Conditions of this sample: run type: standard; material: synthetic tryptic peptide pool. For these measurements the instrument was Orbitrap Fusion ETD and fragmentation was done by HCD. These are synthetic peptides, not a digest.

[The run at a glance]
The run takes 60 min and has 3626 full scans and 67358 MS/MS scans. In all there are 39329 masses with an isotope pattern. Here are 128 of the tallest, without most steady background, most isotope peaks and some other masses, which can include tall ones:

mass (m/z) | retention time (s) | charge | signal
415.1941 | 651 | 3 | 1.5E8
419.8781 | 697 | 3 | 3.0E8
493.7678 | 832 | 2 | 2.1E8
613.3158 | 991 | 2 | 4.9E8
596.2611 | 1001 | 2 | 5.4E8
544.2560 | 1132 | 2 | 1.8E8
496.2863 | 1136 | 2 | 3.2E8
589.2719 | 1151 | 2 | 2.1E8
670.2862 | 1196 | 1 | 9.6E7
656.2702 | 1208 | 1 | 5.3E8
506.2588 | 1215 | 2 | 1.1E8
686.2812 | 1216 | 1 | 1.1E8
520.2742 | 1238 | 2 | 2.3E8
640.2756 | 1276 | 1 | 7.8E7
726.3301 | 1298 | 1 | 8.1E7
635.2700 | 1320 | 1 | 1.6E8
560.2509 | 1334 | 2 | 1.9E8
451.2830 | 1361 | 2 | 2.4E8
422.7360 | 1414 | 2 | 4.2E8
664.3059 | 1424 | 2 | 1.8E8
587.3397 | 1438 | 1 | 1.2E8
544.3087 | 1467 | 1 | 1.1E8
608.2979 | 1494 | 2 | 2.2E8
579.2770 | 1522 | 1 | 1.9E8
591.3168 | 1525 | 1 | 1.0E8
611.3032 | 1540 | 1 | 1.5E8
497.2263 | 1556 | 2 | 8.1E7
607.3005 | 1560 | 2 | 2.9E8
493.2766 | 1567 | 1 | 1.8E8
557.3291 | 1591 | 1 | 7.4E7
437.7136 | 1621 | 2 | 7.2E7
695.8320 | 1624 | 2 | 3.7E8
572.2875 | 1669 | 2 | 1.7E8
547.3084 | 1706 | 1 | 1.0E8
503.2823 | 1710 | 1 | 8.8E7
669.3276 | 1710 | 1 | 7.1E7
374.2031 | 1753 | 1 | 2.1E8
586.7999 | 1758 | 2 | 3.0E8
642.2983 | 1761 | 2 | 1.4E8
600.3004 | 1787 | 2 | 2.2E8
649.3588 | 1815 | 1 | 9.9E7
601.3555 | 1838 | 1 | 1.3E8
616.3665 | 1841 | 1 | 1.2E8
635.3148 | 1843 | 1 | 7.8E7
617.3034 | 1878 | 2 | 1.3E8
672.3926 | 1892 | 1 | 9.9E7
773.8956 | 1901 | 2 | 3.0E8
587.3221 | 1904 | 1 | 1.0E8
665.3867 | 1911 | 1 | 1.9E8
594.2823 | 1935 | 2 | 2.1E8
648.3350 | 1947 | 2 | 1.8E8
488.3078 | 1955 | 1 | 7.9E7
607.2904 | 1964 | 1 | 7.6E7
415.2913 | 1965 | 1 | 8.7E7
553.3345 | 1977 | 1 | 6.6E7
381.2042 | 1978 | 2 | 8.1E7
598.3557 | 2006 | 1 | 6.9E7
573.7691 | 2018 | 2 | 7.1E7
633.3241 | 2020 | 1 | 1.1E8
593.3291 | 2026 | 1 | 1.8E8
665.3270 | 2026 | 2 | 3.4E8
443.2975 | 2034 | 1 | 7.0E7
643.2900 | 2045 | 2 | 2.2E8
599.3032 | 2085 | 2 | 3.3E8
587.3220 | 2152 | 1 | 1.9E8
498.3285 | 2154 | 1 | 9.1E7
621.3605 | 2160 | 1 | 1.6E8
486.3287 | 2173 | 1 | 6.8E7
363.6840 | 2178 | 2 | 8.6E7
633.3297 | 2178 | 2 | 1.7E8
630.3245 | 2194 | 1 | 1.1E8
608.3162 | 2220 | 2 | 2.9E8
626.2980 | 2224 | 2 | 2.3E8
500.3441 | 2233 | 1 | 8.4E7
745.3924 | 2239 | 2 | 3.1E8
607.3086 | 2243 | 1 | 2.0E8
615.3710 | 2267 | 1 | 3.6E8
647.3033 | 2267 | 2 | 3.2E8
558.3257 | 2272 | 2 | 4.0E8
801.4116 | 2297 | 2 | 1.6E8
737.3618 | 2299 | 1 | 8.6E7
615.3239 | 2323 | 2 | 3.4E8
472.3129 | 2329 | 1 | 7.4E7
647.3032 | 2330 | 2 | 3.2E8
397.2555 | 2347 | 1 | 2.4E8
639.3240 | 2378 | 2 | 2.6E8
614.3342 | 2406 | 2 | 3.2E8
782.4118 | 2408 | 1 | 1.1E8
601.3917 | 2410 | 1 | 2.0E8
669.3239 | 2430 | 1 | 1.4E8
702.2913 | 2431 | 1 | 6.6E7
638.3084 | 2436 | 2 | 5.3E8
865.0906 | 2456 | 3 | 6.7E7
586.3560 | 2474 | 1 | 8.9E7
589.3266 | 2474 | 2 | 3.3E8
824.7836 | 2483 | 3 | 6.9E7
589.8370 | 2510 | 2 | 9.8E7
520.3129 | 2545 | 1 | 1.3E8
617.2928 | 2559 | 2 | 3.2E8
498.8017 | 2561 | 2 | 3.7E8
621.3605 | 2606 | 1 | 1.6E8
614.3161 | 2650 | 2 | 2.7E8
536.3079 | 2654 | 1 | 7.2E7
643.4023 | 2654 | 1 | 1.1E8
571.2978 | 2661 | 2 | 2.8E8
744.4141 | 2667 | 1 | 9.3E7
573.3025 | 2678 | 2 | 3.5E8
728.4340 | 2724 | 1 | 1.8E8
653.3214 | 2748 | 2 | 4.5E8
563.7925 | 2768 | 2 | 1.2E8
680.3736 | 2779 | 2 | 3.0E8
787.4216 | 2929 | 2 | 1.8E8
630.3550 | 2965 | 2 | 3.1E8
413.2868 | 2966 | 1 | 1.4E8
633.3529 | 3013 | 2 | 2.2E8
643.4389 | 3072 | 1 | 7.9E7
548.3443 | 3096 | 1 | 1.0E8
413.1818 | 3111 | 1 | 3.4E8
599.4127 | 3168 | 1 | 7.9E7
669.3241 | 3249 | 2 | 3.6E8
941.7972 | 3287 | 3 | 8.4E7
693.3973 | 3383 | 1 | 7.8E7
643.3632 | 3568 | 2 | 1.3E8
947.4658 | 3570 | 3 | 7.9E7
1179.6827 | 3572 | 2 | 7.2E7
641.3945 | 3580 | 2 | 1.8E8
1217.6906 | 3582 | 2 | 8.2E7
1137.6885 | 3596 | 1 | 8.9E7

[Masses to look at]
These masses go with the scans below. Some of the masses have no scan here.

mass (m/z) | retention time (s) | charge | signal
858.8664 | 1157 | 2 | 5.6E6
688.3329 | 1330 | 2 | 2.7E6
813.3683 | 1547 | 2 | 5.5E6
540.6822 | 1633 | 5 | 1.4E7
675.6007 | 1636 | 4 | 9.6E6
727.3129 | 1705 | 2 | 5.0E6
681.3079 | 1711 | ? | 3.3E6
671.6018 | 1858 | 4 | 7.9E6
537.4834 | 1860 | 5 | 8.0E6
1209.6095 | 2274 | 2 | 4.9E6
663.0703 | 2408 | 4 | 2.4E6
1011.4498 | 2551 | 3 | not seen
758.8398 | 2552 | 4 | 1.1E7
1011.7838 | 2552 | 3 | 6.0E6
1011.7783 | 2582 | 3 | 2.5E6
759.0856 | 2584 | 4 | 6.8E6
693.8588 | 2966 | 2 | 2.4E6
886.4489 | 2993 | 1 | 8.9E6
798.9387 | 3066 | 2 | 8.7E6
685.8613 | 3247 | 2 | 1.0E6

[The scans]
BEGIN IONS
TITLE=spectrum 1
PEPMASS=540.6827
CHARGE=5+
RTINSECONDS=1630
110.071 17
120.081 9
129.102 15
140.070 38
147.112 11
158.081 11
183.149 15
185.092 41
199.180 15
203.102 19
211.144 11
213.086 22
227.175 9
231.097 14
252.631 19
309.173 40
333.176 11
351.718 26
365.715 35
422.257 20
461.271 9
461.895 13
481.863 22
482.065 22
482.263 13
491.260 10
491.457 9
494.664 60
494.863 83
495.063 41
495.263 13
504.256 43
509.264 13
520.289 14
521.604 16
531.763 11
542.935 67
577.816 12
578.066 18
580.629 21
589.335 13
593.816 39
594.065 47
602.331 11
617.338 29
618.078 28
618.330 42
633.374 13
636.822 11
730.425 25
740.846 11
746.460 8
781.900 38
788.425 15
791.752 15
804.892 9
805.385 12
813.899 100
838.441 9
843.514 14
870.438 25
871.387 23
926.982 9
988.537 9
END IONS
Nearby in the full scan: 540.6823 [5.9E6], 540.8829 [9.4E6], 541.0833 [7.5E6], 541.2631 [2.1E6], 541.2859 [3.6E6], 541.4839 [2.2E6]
What each peak is: 147.112 -> y1+ +K, 333.176 -> y3+ +AD, 461.271 -> y4+ +K, 589.335 -> y5+ +Q, 788.425 -> y7+ +AQ, 988.537 -> y9+ +SL, 636.822 -> y11++ +HM[Oxidation], 813.899 -> y14++ +PEQ, 542.935 -> y14+++, 870.438 -> y15++ +L, 580.629 -> y15+++, 926.982 -> y16++ +I, 618.330 -> y16+++, 494.664 -> y22^5, 231.097 -> b2+ +ET, 129.102 -> y1-H2O+, 781.900 -> y14-CH4SO++, 804.892 -> y14-H2O++, 805.385 -> y14-NH3++, 838.441 -> y15-CH4SO++, 213.086 -> b2-H2O+, 203.102 -> a2+, 504.256 -> int PPTAH, 520.289 -> int PTAHL, 617.338 -> int PPTAHL, 633.374 -> int PTAHLI, 110.071 -> Imm-H, 494.863 -> y22^5 13C, 495.063 -> y22^5 13C2, 495.263 -> y22^5 13C3
Peptide call: ETPPTAHLILPEQHM[Oxidation]SLAQQKADK
Assignment confidence: strong, 90%

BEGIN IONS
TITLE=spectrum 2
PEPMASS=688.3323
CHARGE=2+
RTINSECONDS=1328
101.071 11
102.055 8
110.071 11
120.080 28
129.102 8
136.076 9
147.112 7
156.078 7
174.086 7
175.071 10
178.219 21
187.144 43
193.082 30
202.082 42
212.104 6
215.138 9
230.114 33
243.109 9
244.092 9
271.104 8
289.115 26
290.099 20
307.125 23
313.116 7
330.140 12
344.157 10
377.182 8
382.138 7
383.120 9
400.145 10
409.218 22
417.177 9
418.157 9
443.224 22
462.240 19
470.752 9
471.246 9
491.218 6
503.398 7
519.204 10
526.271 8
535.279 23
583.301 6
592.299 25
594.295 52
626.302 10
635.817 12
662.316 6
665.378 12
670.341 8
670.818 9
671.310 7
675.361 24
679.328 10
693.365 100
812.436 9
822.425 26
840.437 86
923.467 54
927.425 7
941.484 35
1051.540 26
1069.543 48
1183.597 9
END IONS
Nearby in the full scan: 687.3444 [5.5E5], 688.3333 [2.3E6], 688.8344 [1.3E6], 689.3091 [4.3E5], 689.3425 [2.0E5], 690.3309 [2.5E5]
What each peak is: 193.082 -> y2+ +SS, 307.125 -> y3+ +N, 215.138 -> b2+ +TI, 409.218 -> b4+ +GH, 594.295 -> b6+ +GQ, 693.365 -> b7+ +V, 840.437 -> b8+ +F, 941.484 -> b9+ +T, 471.246 -> b9++, 1069.543 -> b10+ +Q, 535.279 -> b10++, 1183.597 -> b11+ +N, 592.299 -> b11++, 635.817 -> b12++ +S, 175.071 -> y2-H2O+, 289.115 -> y3-H2O+, 290.099 -> y3-NH3+, 417.177 -> y4-H2O+, 418.157 -> y4-NH3+, 519.204 -> y5-NH3+, 675.361 -> b7-H2O+, 822.425 -> b8-H2O+, 923.467 -> b9-H2O+, 462.240 -> b9-H2O++, 1051.540 -> b10-H2O+, 526.271 -> b10-H2O++, 583.301 -> b11-H2O++, 187.144 -> a2+, 665.378 -> a7+, 812.436 -> a8+, 679.328 -> precursor-H2O++, 174.086 -> int NS-CO, 202.082 -> int NS, 212.104 -> int TQ-H2O, 230.114 -> int TQ, 243.109 -> int QN, 330.140 -> int QNS, 344.157 -> int TQN, 377.182 -> int FTQ, 491.218 -> int FTQN, 101.071 -> Imm-Q, 110.071 -> Imm-H, 120.080 -> Imm-F
Peptide call: TIGHGQVFTQNSS
Assignment confidence: very strong, 99%

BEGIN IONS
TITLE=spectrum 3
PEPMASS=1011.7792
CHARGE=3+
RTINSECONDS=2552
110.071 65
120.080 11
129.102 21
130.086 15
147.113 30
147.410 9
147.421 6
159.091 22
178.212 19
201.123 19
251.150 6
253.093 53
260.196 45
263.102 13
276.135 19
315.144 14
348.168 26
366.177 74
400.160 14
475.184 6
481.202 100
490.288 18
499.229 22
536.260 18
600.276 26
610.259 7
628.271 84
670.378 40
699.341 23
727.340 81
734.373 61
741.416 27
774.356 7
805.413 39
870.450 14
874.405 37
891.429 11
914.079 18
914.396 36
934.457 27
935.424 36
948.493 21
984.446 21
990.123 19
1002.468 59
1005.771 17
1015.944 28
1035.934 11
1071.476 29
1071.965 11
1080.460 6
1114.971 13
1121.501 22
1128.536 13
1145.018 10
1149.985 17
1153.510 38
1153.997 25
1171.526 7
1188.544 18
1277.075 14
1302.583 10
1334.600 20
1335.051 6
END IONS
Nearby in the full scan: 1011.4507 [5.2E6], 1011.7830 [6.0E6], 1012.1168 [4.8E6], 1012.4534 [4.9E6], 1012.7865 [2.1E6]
What each peak is: 147.113 -> y1+ +K, 260.196 -> y2+ +I, 490.288 -> y4+ +TE, 734.373 -> y6+ +PM[Oxidation], 805.413 -> y7+ +A, 934.457 -> y8+ +E, 536.260 -> y9++ +H, 1128.536 -> y10+ +G, 1080.460 -> y18++, 1153.997 -> y19++ +F, 1277.075 -> y21++ +FV, 366.177 -> b3+ +DIH, 481.202 -> b4+ +D, 628.271 -> b5+ +F, 727.340 -> b6+ +V, 874.405 -> b7+ +F, 1002.468 -> b8+ +Q, 1188.544 -> b9+ +W, 1114.971 -> b18++, 129.102 -> y1-H2O+, 130.086 -> y1-NH3+, 670.378 -> y6-CH4SO+, 741.416 -> y7-CH4SO+, 870.450 -> y8-CH4SO+, 914.396 -> y16-H2O++, 348.168 -> b3-H2O+, 610.259 -> b5-H2O+, 984.446 -> b8-H2O+, 1171.526 -> b9-NH3+, 201.123 -> a2+, 600.276 -> a5+, 699.341 -> a6+, 1005.771 -> precursor-H2O+++, 251.150 -> int IH, 253.093 -> int HD, 263.102 -> int DF, 276.135 -> int FQ, 315.144 -> int QW, 400.160 -> int HDF, 475.184 -> int PM[Oxidation]TE, 499.229 -> int HDFV, 110.071 -> Imm-H, 120.080 -> Imm-F, 159.091 -> Imm-W
Peptide call: DIHDFVFQWQEDETN[Deamidated]GHEAPM[Oxidation]TEIK
Assignment confidence: strong, 85%
Close rivals: DIHDFVFQWQ[Deamidated]EDETNGHEAPM[Oxidation]TEIK - very weak, 5%; DIHDFVFQWQEDETNGHEAPM[Oxidation]TEIK isolated at M+1 - very weak, 5%

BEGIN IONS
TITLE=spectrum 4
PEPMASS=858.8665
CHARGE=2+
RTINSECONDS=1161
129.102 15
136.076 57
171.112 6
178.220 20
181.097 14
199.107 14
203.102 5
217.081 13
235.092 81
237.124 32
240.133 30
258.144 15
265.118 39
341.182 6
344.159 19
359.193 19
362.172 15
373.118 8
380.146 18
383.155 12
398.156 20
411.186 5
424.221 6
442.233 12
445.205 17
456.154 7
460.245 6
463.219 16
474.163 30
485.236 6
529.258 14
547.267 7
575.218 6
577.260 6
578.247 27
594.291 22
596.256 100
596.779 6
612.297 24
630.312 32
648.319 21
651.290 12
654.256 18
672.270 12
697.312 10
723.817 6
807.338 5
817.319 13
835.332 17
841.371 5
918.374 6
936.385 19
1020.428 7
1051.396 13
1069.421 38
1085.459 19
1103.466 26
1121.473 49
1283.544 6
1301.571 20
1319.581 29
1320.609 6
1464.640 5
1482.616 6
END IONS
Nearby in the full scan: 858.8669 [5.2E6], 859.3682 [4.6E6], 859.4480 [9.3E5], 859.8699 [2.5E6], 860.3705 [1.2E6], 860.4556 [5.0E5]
What each peak is: 235.092 -> y2+ +TD, 398.156 -> y3+ +Y, 596.256 -> y5+ +PT, 697.312 -> y6+ +T, 1069.421 -> y9+ +PDC[Carbamidomethyl], 258.144 -> b2+ +EK, 359.193 -> b3+ +T, 460.245 -> b4+ +T, 547.267 -> b5+ +S, 648.319 -> b6+ +T, 1020.428 -> b9+ +PDC[Carbamidomethyl], 1121.473 -> b10+ +T, 1319.581 -> b12+ +PT, 217.081 -> y2-H2O+, 380.146 -> y3-H2O+, 578.247 -> y5-H2O+, 1051.396 -> y9-H2O+, 240.133 -> b2-H2O+, 341.182 -> b3-H2O+, 442.233 -> b4-H2O+, 529.258 -> b5-H2O+, 630.312 -> b6-H2O+, 1103.466 -> b10-H2O+, 1301.571 -> b12-H2O+, 651.290 -> b12-H2O++, 1464.640 -> b13-H2O+, 171.112 -> int TP-CO, 181.097 -> int TP-H2O, 199.107 -> int TP, 203.102 -> int TT, 237.124 -> int TY-CO, 265.118 -> int TY, 344.159 -> int PTY-H2O, 362.172 -> int PTY, 373.118 -> int PDC[Carbamidomethyl], 463.219 -> int TPTY, 474.163 -> int TPDC[Carbamidomethyl], 672.270 -> int PDC[Carbamidomethyl]TPT, 136.076 -> Imm-Y
Peptide call: EKTTSTPDC[Carbamidomethyl]TPTYTD
Assignment confidence: very strong, 99%

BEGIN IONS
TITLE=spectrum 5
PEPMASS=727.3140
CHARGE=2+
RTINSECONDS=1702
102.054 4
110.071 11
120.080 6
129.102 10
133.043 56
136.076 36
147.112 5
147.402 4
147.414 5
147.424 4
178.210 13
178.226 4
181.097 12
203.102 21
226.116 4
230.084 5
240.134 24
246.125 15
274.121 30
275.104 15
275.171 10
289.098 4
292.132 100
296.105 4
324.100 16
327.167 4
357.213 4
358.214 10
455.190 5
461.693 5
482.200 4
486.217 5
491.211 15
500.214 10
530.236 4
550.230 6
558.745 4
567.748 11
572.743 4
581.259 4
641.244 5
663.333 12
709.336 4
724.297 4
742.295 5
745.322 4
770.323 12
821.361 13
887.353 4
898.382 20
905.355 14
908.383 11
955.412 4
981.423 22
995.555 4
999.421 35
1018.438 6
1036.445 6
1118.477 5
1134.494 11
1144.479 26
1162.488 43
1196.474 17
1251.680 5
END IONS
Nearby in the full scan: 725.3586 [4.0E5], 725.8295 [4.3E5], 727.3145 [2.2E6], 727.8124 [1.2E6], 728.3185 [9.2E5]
What each peak is: 292.132 -> y2+ +C[Carbamidomethyl]L, 455.190 -> y3+ +Y, 821.361 -> y6+ +HQT, 908.383 -> y7+ +S, 1036.445 -> y8+ +Q, 1196.474 -> y9+ +C[Carbamidomethyl], 770.323 -> b7+, 898.382 -> b8+ +Q, 999.421 -> b9+ +T, 500.214 -> b9++, 1162.488 -> b10+ +Y, 274.121 -> y2-H2O+, 1018.438 -> y8-H2O+, 240.134 -> b3-H2O+, 981.423 -> b9-H2O+, 491.211 -> b9-H2O++, 1144.479 -> b10-H2O+, 572.743 -> b10-H2O++, 1134.494 -> a10+, 289.098 -> int C[Carbamidomethyl]Q, 296.105 -> int YC[Carbamidomethyl]-CO, 324.100 -> int YC[Carbamidomethyl], 530.236 -> int HQTY, 110.071 -> Imm-H, 133.043 -> Imm-C(cam), 136.076 -> Imm-Y
Peptide call: GSLC[Carbamidomethyl]QSHQTYC[Carbamidomethyl]L
Assignment confidence: very strong, 99%

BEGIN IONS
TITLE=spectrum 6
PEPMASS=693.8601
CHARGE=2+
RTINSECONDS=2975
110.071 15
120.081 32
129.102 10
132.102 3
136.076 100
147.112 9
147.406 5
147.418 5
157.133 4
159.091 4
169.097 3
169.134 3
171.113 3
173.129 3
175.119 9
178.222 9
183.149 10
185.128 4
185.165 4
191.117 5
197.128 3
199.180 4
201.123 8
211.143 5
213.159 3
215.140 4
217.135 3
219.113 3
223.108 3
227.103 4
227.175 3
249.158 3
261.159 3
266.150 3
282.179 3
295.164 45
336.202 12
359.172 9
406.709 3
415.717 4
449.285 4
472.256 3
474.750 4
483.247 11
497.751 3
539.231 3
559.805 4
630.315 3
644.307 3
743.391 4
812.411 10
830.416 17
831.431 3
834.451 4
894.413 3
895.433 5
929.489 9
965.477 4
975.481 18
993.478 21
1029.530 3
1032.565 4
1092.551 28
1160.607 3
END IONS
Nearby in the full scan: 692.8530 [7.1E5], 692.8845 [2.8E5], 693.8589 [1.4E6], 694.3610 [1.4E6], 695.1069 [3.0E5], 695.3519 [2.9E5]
What each peak is: 132.102 -> y1+ +L, 295.164 -> y2+ +Y, 336.202 -> b3+ +VVH, 449.285 -> b4+ +L, 743.391 -> b6+ +FM[Oxidation], 830.416 -> b7+ +S, 415.717 -> b7++, 993.478 -> b8+ +Y, 1092.551 -> b9+ +V, 812.411 -> b7-H2O+, 406.709 -> b7-H2O++, 929.489 -> b8-CH4SO+, 975.481 -> b8-H2O+, 965.477 -> a8+, 261.159 -> int LF, 110.071 -> Imm-H, 120.081 -> Imm-F, 136.076 -> Imm-Y, 831.431 -> b7+ 13C
Peptide call: VVHLFM[Oxidation]SYVYL
Assignment confidence: very strong, 99%

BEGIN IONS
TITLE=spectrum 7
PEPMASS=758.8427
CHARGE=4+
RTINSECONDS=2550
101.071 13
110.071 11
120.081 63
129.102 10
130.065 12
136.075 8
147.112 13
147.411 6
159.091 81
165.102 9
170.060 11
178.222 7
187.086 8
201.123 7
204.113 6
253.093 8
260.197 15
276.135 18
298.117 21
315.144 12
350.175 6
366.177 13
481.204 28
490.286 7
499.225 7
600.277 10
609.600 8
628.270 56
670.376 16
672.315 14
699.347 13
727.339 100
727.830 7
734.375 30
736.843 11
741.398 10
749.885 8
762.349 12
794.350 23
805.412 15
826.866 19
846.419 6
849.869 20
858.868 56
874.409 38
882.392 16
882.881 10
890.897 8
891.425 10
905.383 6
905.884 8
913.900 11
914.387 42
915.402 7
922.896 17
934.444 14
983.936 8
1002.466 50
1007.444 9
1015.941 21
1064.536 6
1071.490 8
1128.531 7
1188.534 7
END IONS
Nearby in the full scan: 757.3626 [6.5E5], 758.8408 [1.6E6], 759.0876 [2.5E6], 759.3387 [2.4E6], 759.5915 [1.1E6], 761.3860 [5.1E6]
Relative to scan 3, the neutral mass is about 0.97 Da lighter. The peaks in common include that scan's b9+, y1+, y2+, y4+, y6+, y7+, y8+ and y10+.
What each peak is: 147.112 -> y1+ +K, 260.197 -> y2+ +I, 490.286 -> y4+ +TE, 734.375 -> y6+ +PM[Oxidation], 805.412 -> y7+ +A, 934.444 -> y8+ +E, 1128.531 -> y10+ +GH, 672.315 -> y12++ +TN, 736.843 -> y13++ +E, 794.350 -> y14++ +D, 858.868 -> y15++ +E, 922.896 -> y16++ +Q, 1015.941 -> y17++ +W, 366.177 -> b3+ +DIH, 481.204 -> b4+ +D, 628.270 -> b5+ +F, 727.339 -> b6+ +V, 874.409 -> b7+ +F, 1002.466 -> b8+ +Q, 1188.534 -> b9+ +W, 129.102 -> y1-H2O+, 670.376 -> y6-CH4SO+, 1064.536 -> y10-CH4SO+, 727.830 -> y13-H2O++, 762.349 -> y14-CH4SO++, 826.866 -> y15-CH4SO++, 849.869 -> y15-H2O++, 890.897 -> y16-CH4SO++, 913.900 -> y16-H2O++, 914.387 -> y16-NH3++, 983.936 -> y17-CH4SO++, 201.123 -> a2+, 600.277 -> a5+, 699.347 -> a6+, 846.419 -> a7+, 253.093 -> int HD, 276.135 -> int FQ, 315.144 -> int QW, 499.225 -> int HDFV, 101.071 -> Imm-Q, 110.071 -> Imm-H, 120.081 -> Imm-F, 159.091 -> Imm-W
Peptide call: DIHDFVFQWQEDETNGHEAPM[Oxidation]TEIK
Assignment confidence: very strong, 99%

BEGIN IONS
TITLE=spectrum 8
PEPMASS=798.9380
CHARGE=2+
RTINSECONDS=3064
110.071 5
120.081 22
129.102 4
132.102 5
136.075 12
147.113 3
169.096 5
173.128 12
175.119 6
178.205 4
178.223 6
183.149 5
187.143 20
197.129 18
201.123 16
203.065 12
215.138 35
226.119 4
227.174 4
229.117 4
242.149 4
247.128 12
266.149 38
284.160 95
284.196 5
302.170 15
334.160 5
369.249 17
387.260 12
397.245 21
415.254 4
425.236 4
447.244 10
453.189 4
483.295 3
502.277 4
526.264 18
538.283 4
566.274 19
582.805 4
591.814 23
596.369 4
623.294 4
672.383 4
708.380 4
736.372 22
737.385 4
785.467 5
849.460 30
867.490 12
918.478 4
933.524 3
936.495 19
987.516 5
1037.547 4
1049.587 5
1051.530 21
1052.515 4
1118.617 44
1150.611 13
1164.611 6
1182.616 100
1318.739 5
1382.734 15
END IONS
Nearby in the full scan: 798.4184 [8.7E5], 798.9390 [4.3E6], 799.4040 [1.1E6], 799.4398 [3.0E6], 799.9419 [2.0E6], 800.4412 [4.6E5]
What each peak is: 132.102 -> y1+ +L, 247.128 -> y2+ +D, 334.160 -> y3+ +S, 447.244 -> y4+ +L, 867.490 -> y8+, 1182.616 -> y11+ +PAM[Oxidation], 591.814 -> y11++, 1382.734 -> y13+ +SL, 215.138 -> b2+ +IT, 302.170 -> b3+ +S, 415.254 -> b4+ +L, 1037.547 -> b10+, 229.117 -> y2-H2O+, 1118.617 -> y11-CH4SO+, 1164.611 -> y11-H2O+, 582.805 -> y11-H2O++, 1318.739 -> y13-CH4SO+, 197.129 -> b2-H2O+, 284.160 -> b3-H2O+, 397.245 -> b4-H2O+, 187.143 -> a2+, 387.260 -> a4+, 169.096 -> int PA, 173.128 -> int SL-CO, 201.123 -> int SL, 203.065 -> int SD, 227.174 -> int LL, 284.196 -> int LGL, 453.189 -> int PAM[Oxidation]H, 566.274 -> int PAM[Oxidation]HL, 623.294 -> int PAM[Oxidation]HLG, 110.071 -> Imm-H
Peptide call: ITSLPAM[Oxidation]HLGLLSDL
Assignment confidence: very strong, 99%

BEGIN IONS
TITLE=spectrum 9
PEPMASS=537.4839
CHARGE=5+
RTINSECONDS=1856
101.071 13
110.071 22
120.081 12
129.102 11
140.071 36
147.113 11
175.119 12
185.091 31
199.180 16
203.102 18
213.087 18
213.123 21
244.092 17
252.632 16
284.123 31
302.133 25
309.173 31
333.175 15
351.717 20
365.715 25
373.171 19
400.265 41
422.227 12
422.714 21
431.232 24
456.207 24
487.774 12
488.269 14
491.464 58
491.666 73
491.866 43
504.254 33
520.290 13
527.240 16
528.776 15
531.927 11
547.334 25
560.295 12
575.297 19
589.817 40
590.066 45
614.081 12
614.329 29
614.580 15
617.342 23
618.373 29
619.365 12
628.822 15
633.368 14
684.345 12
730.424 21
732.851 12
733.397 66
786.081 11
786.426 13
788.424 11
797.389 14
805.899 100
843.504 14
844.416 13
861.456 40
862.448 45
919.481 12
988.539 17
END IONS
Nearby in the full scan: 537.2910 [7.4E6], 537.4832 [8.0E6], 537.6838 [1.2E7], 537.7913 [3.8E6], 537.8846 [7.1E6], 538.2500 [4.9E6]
Against scan 1, this peptide measures about 15.99 Da lighter. The peaks in common include that scan's y1+, y3+, y7+ and y9+. Moved by the same mass, divided by the ion's charge: that scan's y11++ to 628.822, y14++ to 805.899, y15++ to 862.448, y15+++ to 575.297, y22^5 to 491.464.
What each peak is: 147.113 -> y1+ +K, 333.175 -> y3+ +AD, 788.424 -> y7+, 988.539 -> y9+ +SL, 560.295 -> y10++ +M, 628.822 -> y11++ +H, 805.899 -> y14++ +PEQ, 862.448 -> y15++ +L, 575.297 -> y15+++, 786.081 -> y21+++, 491.464 -> y22^5 +P, 129.102 -> y1-H2O+, 684.345 -> y12-NH3++, 797.389 -> y14-NH3++, 213.087 -> b2-H2O+, 203.102 -> a2+, 504.254 -> int PPTAH, 520.290 -> int PTAHL, 617.342 -> int PPTAHL, 633.368 -> int PTAHLI, 101.071 -> Imm-Q, 110.071 -> Imm-H, 491.666 -> y22^5 13C, 491.866 -> y22^5 13C2, 786.426 -> y21+++ 13C
Peptide call: ETPPTAHLILPEQHMSLAQQKADK
Assignment confidence: strong, 90%

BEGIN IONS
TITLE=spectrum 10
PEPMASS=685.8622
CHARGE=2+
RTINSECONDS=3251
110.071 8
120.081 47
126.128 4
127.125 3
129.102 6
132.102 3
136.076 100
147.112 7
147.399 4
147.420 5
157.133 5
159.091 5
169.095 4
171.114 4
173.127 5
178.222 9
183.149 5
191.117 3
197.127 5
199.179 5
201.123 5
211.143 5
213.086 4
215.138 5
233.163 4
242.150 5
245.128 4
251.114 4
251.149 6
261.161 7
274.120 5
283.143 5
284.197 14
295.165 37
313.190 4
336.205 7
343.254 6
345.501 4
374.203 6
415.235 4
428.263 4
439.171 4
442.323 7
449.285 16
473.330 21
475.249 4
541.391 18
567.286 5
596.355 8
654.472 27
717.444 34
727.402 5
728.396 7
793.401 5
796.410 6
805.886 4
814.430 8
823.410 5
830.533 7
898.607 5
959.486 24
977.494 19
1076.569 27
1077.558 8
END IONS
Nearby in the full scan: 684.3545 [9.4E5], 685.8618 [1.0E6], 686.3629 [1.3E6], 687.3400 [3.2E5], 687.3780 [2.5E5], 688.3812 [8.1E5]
Compared with scan 6, this peptide measures about 16.00 Da lighter. Recurring here: scan 6's b3+, b4+, y1+ and y2+. Moved by the same mass: scan 6's b6+ to 727.402, b7+ to 814.430, b8+ to 977.494, b9+ to 1076.569.
What each peak is: 132.102 -> y1+ +L, 295.165 -> y2+ +Y, 336.205 -> b3+ +VVH, 449.285 -> b4+ +L, 596.355 -> b5+ +F, 727.402 -> b6+ +M, 814.430 -> b7+ +S, 977.494 -> b8+ +Y, 1076.569 -> b9+ +V, 796.410 -> b7-H2O+, 959.486 -> b8-H2O+, 233.163 -> int LF-CO, 251.149 -> int HL, 261.161 -> int LF, 110.071 -> Imm-H, 120.081 -> Imm-F, 136.076 -> Imm-Y, 1077.558 -> b9+ 13C
Peptide call: VVHLFMSYVYL
Assignment confidence: very strong, 99%

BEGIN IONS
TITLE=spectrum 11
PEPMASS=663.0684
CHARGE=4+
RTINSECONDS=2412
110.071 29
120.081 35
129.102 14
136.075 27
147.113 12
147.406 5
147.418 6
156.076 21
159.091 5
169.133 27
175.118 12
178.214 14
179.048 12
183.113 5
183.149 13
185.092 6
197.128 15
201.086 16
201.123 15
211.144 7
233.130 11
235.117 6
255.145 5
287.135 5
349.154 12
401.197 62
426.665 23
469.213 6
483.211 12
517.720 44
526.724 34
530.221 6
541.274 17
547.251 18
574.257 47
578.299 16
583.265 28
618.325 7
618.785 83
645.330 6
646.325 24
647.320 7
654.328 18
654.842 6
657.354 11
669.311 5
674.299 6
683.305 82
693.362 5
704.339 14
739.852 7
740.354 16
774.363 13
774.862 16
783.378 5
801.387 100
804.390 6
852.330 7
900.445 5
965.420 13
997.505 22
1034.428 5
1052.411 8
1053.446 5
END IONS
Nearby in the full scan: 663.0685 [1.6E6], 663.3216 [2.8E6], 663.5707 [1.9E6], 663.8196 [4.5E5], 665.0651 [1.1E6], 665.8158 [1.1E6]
What each peak is: 156.076 -> y1+ +H, 255.145 -> y2+ +V, 541.274 -> y5+ +TNA, 704.339 -> y6+ +Y, 801.387 -> y7+ +P, 401.197 -> y7++, 900.445 -> y8+ +V, 997.505 -> y9+ +P, 235.117 -> b2+ +HP, 852.330 -> b7+, 426.665 -> b7++, 965.420 -> b8+ +I, 483.211 -> b8++, 526.724 -> b9++ +S, 583.265 -> b10++ +L, 618.785 -> b11++ +A, 683.305 -> b12++ +E, 739.852 -> b13++ +L, 783.378 -> b14++ +S, 1034.428 -> b9-H2O+, 517.720 -> b9-H2O++, 674.299 -> b12-H2O++, 774.363 -> b14-H2O++, 169.133 -> int PV-CO, 183.113 -> int IS-H2O, 185.092 -> int PS, 197.128 -> int PV, 201.086 -> int AE, 201.123 -> int IS, 287.135 -> int TNA, 547.251 -> int PYTNA, 646.325 -> int PYTNAV, 110.071 -> Imm-H, 136.075 -> Imm-Y, 647.320 -> int PYTNAV 13C, 774.862 -> b14-H2O++ 13C
Peptide call: HPSHDYDISLAELSSPVPYTNAVH
Assignment confidence: very strong, 99%

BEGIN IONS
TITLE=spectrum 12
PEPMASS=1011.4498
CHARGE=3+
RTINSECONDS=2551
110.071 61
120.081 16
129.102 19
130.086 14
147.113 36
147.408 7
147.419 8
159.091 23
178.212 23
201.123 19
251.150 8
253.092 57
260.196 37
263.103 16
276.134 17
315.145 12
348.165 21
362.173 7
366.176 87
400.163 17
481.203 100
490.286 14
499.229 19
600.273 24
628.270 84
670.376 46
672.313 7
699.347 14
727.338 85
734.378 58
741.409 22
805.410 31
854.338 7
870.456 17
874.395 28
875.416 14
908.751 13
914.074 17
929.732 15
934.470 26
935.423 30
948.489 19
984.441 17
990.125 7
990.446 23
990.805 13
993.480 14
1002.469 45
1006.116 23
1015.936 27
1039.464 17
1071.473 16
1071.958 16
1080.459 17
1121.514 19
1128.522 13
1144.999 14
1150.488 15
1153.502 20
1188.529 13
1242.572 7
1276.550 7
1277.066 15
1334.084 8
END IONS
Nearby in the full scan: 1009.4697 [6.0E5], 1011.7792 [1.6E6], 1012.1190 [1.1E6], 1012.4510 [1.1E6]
The same neutral mass as scan 7, at another charge and at about the same time. Recurring here: that scan's y1+, y2+, y4+, y6+, y7+, y10+, y12++ and y17++.
What each peak is: 147.113 -> y1+ +K, 260.196 -> y2+ +I, 490.286 -> y4+ +TE, 734.378 -> y6+ +PM[Oxidation], 805.410 -> y7+ +A, 1128.522 -> y10+ +GHE, 1242.572 -> y11+ +N, 672.313 -> y12++ +T, 1015.936 -> y17++, 1153.502 -> y19++ +FQ, 1334.084 -> y22++ +DFV, 935.423 -> y23+++ +H, 366.176 -> b3+ +DIH, 481.203 -> b4+ +D, 628.270 -> b5+ +F, 727.338 -> b6+ +V, 874.395 -> b7+ +F, 1002.469 -> b8+ +Q, 1188.529 -> b9+ +W, 129.102 -> y1-H2O+, 130.086 -> y1-NH3+, 670.376 -> y6-CH4SO+, 741.409 -> y7-CH4SO+, 870.456 -> y8-CH4SO+, 1121.514 -> y19-CH4SO++, 1144.999 -> y19-NH3++, 348.165 -> b3-H2O+, 984.441 -> b8-H2O+, 201.123 -> a2+, 600.273 -> a5+, 699.347 -> a6+, 990.125 -> precursor-CH4SO+++, 251.150 -> int IH, 253.092 -> int HD, 263.103 -> int DF, 276.134 -> int FQ, 315.145 -> int QW, 362.173 -> int DFV, 400.163 -> int HDF, 499.229 -> int HDFV, 110.071 -> Imm-H, 120.081 -> Imm-F, 159.091 -> Imm-W, 990.446 -> precursor-CH4SO+++ 13C
Peptide call: DIHDFVFQWQEDETNGHEAPM[Oxidation]TEIK
Assignment confidence: very strong, 99%

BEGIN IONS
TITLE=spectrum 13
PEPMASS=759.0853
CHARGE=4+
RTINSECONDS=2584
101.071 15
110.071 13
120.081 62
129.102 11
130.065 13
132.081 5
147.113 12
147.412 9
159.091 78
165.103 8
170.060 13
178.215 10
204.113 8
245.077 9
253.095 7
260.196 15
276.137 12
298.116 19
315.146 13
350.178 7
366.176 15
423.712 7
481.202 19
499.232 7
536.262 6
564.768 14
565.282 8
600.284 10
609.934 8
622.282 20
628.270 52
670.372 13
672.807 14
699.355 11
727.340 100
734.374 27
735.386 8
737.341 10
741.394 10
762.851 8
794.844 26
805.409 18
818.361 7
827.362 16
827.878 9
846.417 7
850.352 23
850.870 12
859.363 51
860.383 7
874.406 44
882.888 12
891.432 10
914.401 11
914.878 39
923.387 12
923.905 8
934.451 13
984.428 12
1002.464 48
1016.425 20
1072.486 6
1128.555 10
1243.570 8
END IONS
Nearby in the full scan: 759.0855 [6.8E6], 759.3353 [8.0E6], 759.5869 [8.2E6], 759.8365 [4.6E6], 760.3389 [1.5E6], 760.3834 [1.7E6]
Same neutral mass as scan 3, at another charge. Shared peaks include that scan's b7+, b8+, y1+, y2+, y6+, y7+, y8+ and y9++.
What each peak is: 147.113 -> y1+ +K, 260.196 -> y2+ +I, 734.374 -> y6+, 805.409 -> y7+ +A, 934.451 -> y8+ +E, 536.262 -> y9++ +H, 564.768 -> y10++ +G, 1243.570 -> y11+ +N[Deamidated], 622.282 -> y11++, 672.807 -> y12++ +T, 794.844 -> y14++ +DE, 859.363 -> y15++ +E, 923.387 -> y16++ +Q, 1016.425 -> y17++ +W, 366.176 -> b3+ +DIH, 481.202 -> b4+ +D, 628.270 -> b5+ +F, 727.340 -> b6+ +V, 874.406 -> b7+ +F, 1002.464 -> b8+ +Q, 129.102 -> y1-H2O+, 670.372 -> y6-CH4SO+, 762.851 -> y14-CH4SO++, 827.362 -> y15-CH4SO++, 850.352 -> y15-H2O++, 914.878 -> y16-NH3++, 984.428 -> y17-CH4SO++, 600.284 -> a5+, 846.417 -> a7+, 245.077 -> int ED, 253.095 -> int HD, 276.137 -> int FQ, 315.146 -> int QW, 499.232 -> int HDFV, 101.071 -> Imm-Q, 110.071 -> Imm-H, 120.081 -> Imm-F, 159.091 -> Imm-W, 735.386 -> y6+ 13C
Peptide call: DIHDFVFQWQEDETN[Deamidated]GHEAPM[Oxidation]TEIK
Assignment confidence: very strong, 98%

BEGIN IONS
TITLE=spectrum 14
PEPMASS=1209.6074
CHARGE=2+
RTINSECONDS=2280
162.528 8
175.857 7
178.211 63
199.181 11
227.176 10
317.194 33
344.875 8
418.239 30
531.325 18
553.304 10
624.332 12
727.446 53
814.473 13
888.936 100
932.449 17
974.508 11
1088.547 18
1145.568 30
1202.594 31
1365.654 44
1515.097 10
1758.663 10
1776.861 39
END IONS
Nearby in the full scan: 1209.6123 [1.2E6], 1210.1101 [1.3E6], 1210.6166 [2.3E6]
What each peak is: 317.194 -> y3+ +AAR, 418.239 -> y4+ +T, 531.325 -> y5+ +L, 727.446 -> y7+ +PV, 814.473 -> y8+ +S, 974.508 -> y9+ +C[Carbamidomethyl], 1088.547 -> y10+ +N, 1202.594 -> y11+ +N, 1365.654 -> y12+ +Y, 1776.861 -> y17+, 888.936 -> y17++, 932.449 -> y18++ +S, 227.176 -> b2+ +LL, 624.332 -> b7-H2O+, 199.181 -> a2+
Peptide call: LLEAGASPGGSIYNNC[Carbamidomethyl]SPVLTAAR
Assignment confidence: very strong, 99%

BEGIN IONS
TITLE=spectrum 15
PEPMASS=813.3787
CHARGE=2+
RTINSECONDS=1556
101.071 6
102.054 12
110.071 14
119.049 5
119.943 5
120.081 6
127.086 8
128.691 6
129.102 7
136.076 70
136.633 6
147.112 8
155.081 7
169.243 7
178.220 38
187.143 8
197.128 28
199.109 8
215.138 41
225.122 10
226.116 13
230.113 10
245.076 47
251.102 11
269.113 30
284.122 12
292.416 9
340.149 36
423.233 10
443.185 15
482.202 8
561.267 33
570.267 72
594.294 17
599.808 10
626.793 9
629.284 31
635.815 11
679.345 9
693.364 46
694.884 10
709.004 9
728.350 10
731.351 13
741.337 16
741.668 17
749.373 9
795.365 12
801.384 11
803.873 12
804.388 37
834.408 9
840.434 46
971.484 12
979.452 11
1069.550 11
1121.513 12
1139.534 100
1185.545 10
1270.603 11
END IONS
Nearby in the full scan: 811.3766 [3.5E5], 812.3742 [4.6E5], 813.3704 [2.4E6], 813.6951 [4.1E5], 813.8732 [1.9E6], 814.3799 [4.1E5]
Relative to scan 2, this peptide measures about 250.09 Da heavier. Shared peaks include that scan's b2+, b6+, b7+, b8+, b10+ and b12++. Shifted by that mass: scan 2's y2+ to 443.185 (y4+ here).
What each peak is: 269.113 -> y2+ +YS, 443.185 -> y4+ +SS, 215.138 -> b2+ +TI, 594.294 -> b6+, 693.364 -> b7+ +V, 840.434 -> b8+ +F, 1069.550 -> b10+ +TQ, 1270.603 -> b12+ +NS, 635.815 -> b12++, 679.345 -> b13++ +S, 251.102 -> y2-H2O+, 197.128 -> b2-H2O+, 626.793 -> b12-H2O++, 187.143 -> a2+, 804.388 -> precursor-H2O++, 101.071 -> Imm-Q, 110.071 -> Imm-H, 120.081 -> Imm-F, 136.076 -> Imm-Y
Peptide call: TIGHGQVFTQNSSYS
Assignment confidence: very strong, 99%

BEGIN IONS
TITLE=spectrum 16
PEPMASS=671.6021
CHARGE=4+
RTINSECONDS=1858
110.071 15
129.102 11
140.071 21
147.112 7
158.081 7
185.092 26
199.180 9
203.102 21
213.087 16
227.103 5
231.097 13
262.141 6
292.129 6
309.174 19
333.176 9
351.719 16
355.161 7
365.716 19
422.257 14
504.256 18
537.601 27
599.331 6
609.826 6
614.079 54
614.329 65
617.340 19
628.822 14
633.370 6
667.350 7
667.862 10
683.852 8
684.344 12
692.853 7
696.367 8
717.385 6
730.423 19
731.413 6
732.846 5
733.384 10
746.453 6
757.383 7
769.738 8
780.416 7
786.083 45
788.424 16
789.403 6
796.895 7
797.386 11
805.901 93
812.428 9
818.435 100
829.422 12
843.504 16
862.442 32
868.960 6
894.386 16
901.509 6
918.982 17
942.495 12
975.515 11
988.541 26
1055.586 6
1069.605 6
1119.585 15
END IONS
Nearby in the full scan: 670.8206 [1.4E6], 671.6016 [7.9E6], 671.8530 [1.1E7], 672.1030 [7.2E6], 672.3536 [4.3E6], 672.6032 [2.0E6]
Same neutral mass as scan 9, in a different charge state and at about the same time. Recurring here: that scan's y1+, y3+, y7+, y9+, y11++, y14++, y15++ and y21+++.
What each peak is: 147.112 -> y1+ +K, 262.141 -> y2+ +D, 333.176 -> y3+ +A, 717.385 -> y6+ +QQK, 788.424 -> y7+ +A, 901.509 -> y8+ +L, 988.541 -> y9+ +S, 1119.585 -> y10+ +M, 628.822 -> y11++ +H, 692.853 -> y12++ +Q, 805.901 -> y14++ +PE, 537.601 -> y14+++, 862.442 -> y15++ +L, 918.982 -> y16++ +I, 696.367 -> y18+++ +HL, 786.083 -> y21+++ +PTA, 818.435 -> y22+++ +P, 614.079 -> y22++++, 231.097 -> b2+ +ET, 129.102 -> y1-H2O+, 683.852 -> y12-H2O++, 684.344 -> y12-NH3++, 796.895 -> y14-H2O++, 797.386 -> y14-NH3++, 213.087 -> b2-H2O+, 829.422 -> b8-H2O+, 942.495 -> b9-H2O+, 1055.586 -> b10-H2O+, 203.102 -> a2+, 667.350 -> precursor-NH3++++, 227.103 -> int PE, 355.161 -> int PEQ, 504.256 -> int PPTAH, 617.340 -> int PPTAHL, 633.370 -> int PTAHLI, 110.071 -> Imm-H, 614.329 -> y22++++ 13C
Peptide call: ETPPTAHLILPEQHMSLAQQKADK
Assignment confidence: very strong, 99%

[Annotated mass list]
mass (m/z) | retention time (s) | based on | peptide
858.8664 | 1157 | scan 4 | EKTTSTPDC[Carbamidomethyl]TPTYTD
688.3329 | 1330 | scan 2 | TIGHGQVFTQNSS
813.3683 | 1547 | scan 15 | TIGHGQVFTQNSSYS
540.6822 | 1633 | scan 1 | ETPPTAHLILPEQHM[Oxidation]SLAQQKADK
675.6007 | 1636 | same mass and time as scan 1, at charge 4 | ETPPTAHLILPEQHM[Oxidation]SLAQQKADK
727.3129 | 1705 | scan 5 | GSLC[Carbamidomethyl]QSHQTYC[Carbamidomethyl]L
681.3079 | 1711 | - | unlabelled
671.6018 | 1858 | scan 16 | ETPPTAHLILPEQHMSLAQQKADK
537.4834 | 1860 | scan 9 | ETPPTAHLILPEQHMSLAQQKADK
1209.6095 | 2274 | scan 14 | LLEAGASPGGSIYNNC[Carbamidomethyl]SPVLTAAR
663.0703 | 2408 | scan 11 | HPSHDYDISLAELSSPVPYTNAVH
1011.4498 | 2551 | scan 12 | DIHDFVFQWQEDETNGHEAPM[Oxidation]TEIK
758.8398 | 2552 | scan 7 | DIHDFVFQWQEDETNGHEAPM[Oxidation]TEIK
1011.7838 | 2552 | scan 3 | DIHDFVFQWQEDETN[Deamidated]GHEAPM[Oxidation]TEIK (modification uncertain)
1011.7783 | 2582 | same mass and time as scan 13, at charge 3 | DIHDFVFQWQEDETN[Deamidated]GHEAPM[Oxidation]TEIK
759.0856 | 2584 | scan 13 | DIHDFVFQWQEDETN[Deamidated]GHEAPM[Oxidation]TEIK
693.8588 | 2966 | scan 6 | VVHLFM[Oxidation]SYVYL
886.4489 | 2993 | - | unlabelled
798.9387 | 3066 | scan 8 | ITSLPAM[Oxidation]HLGLLSDL
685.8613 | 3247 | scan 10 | VVHLFMSYVYL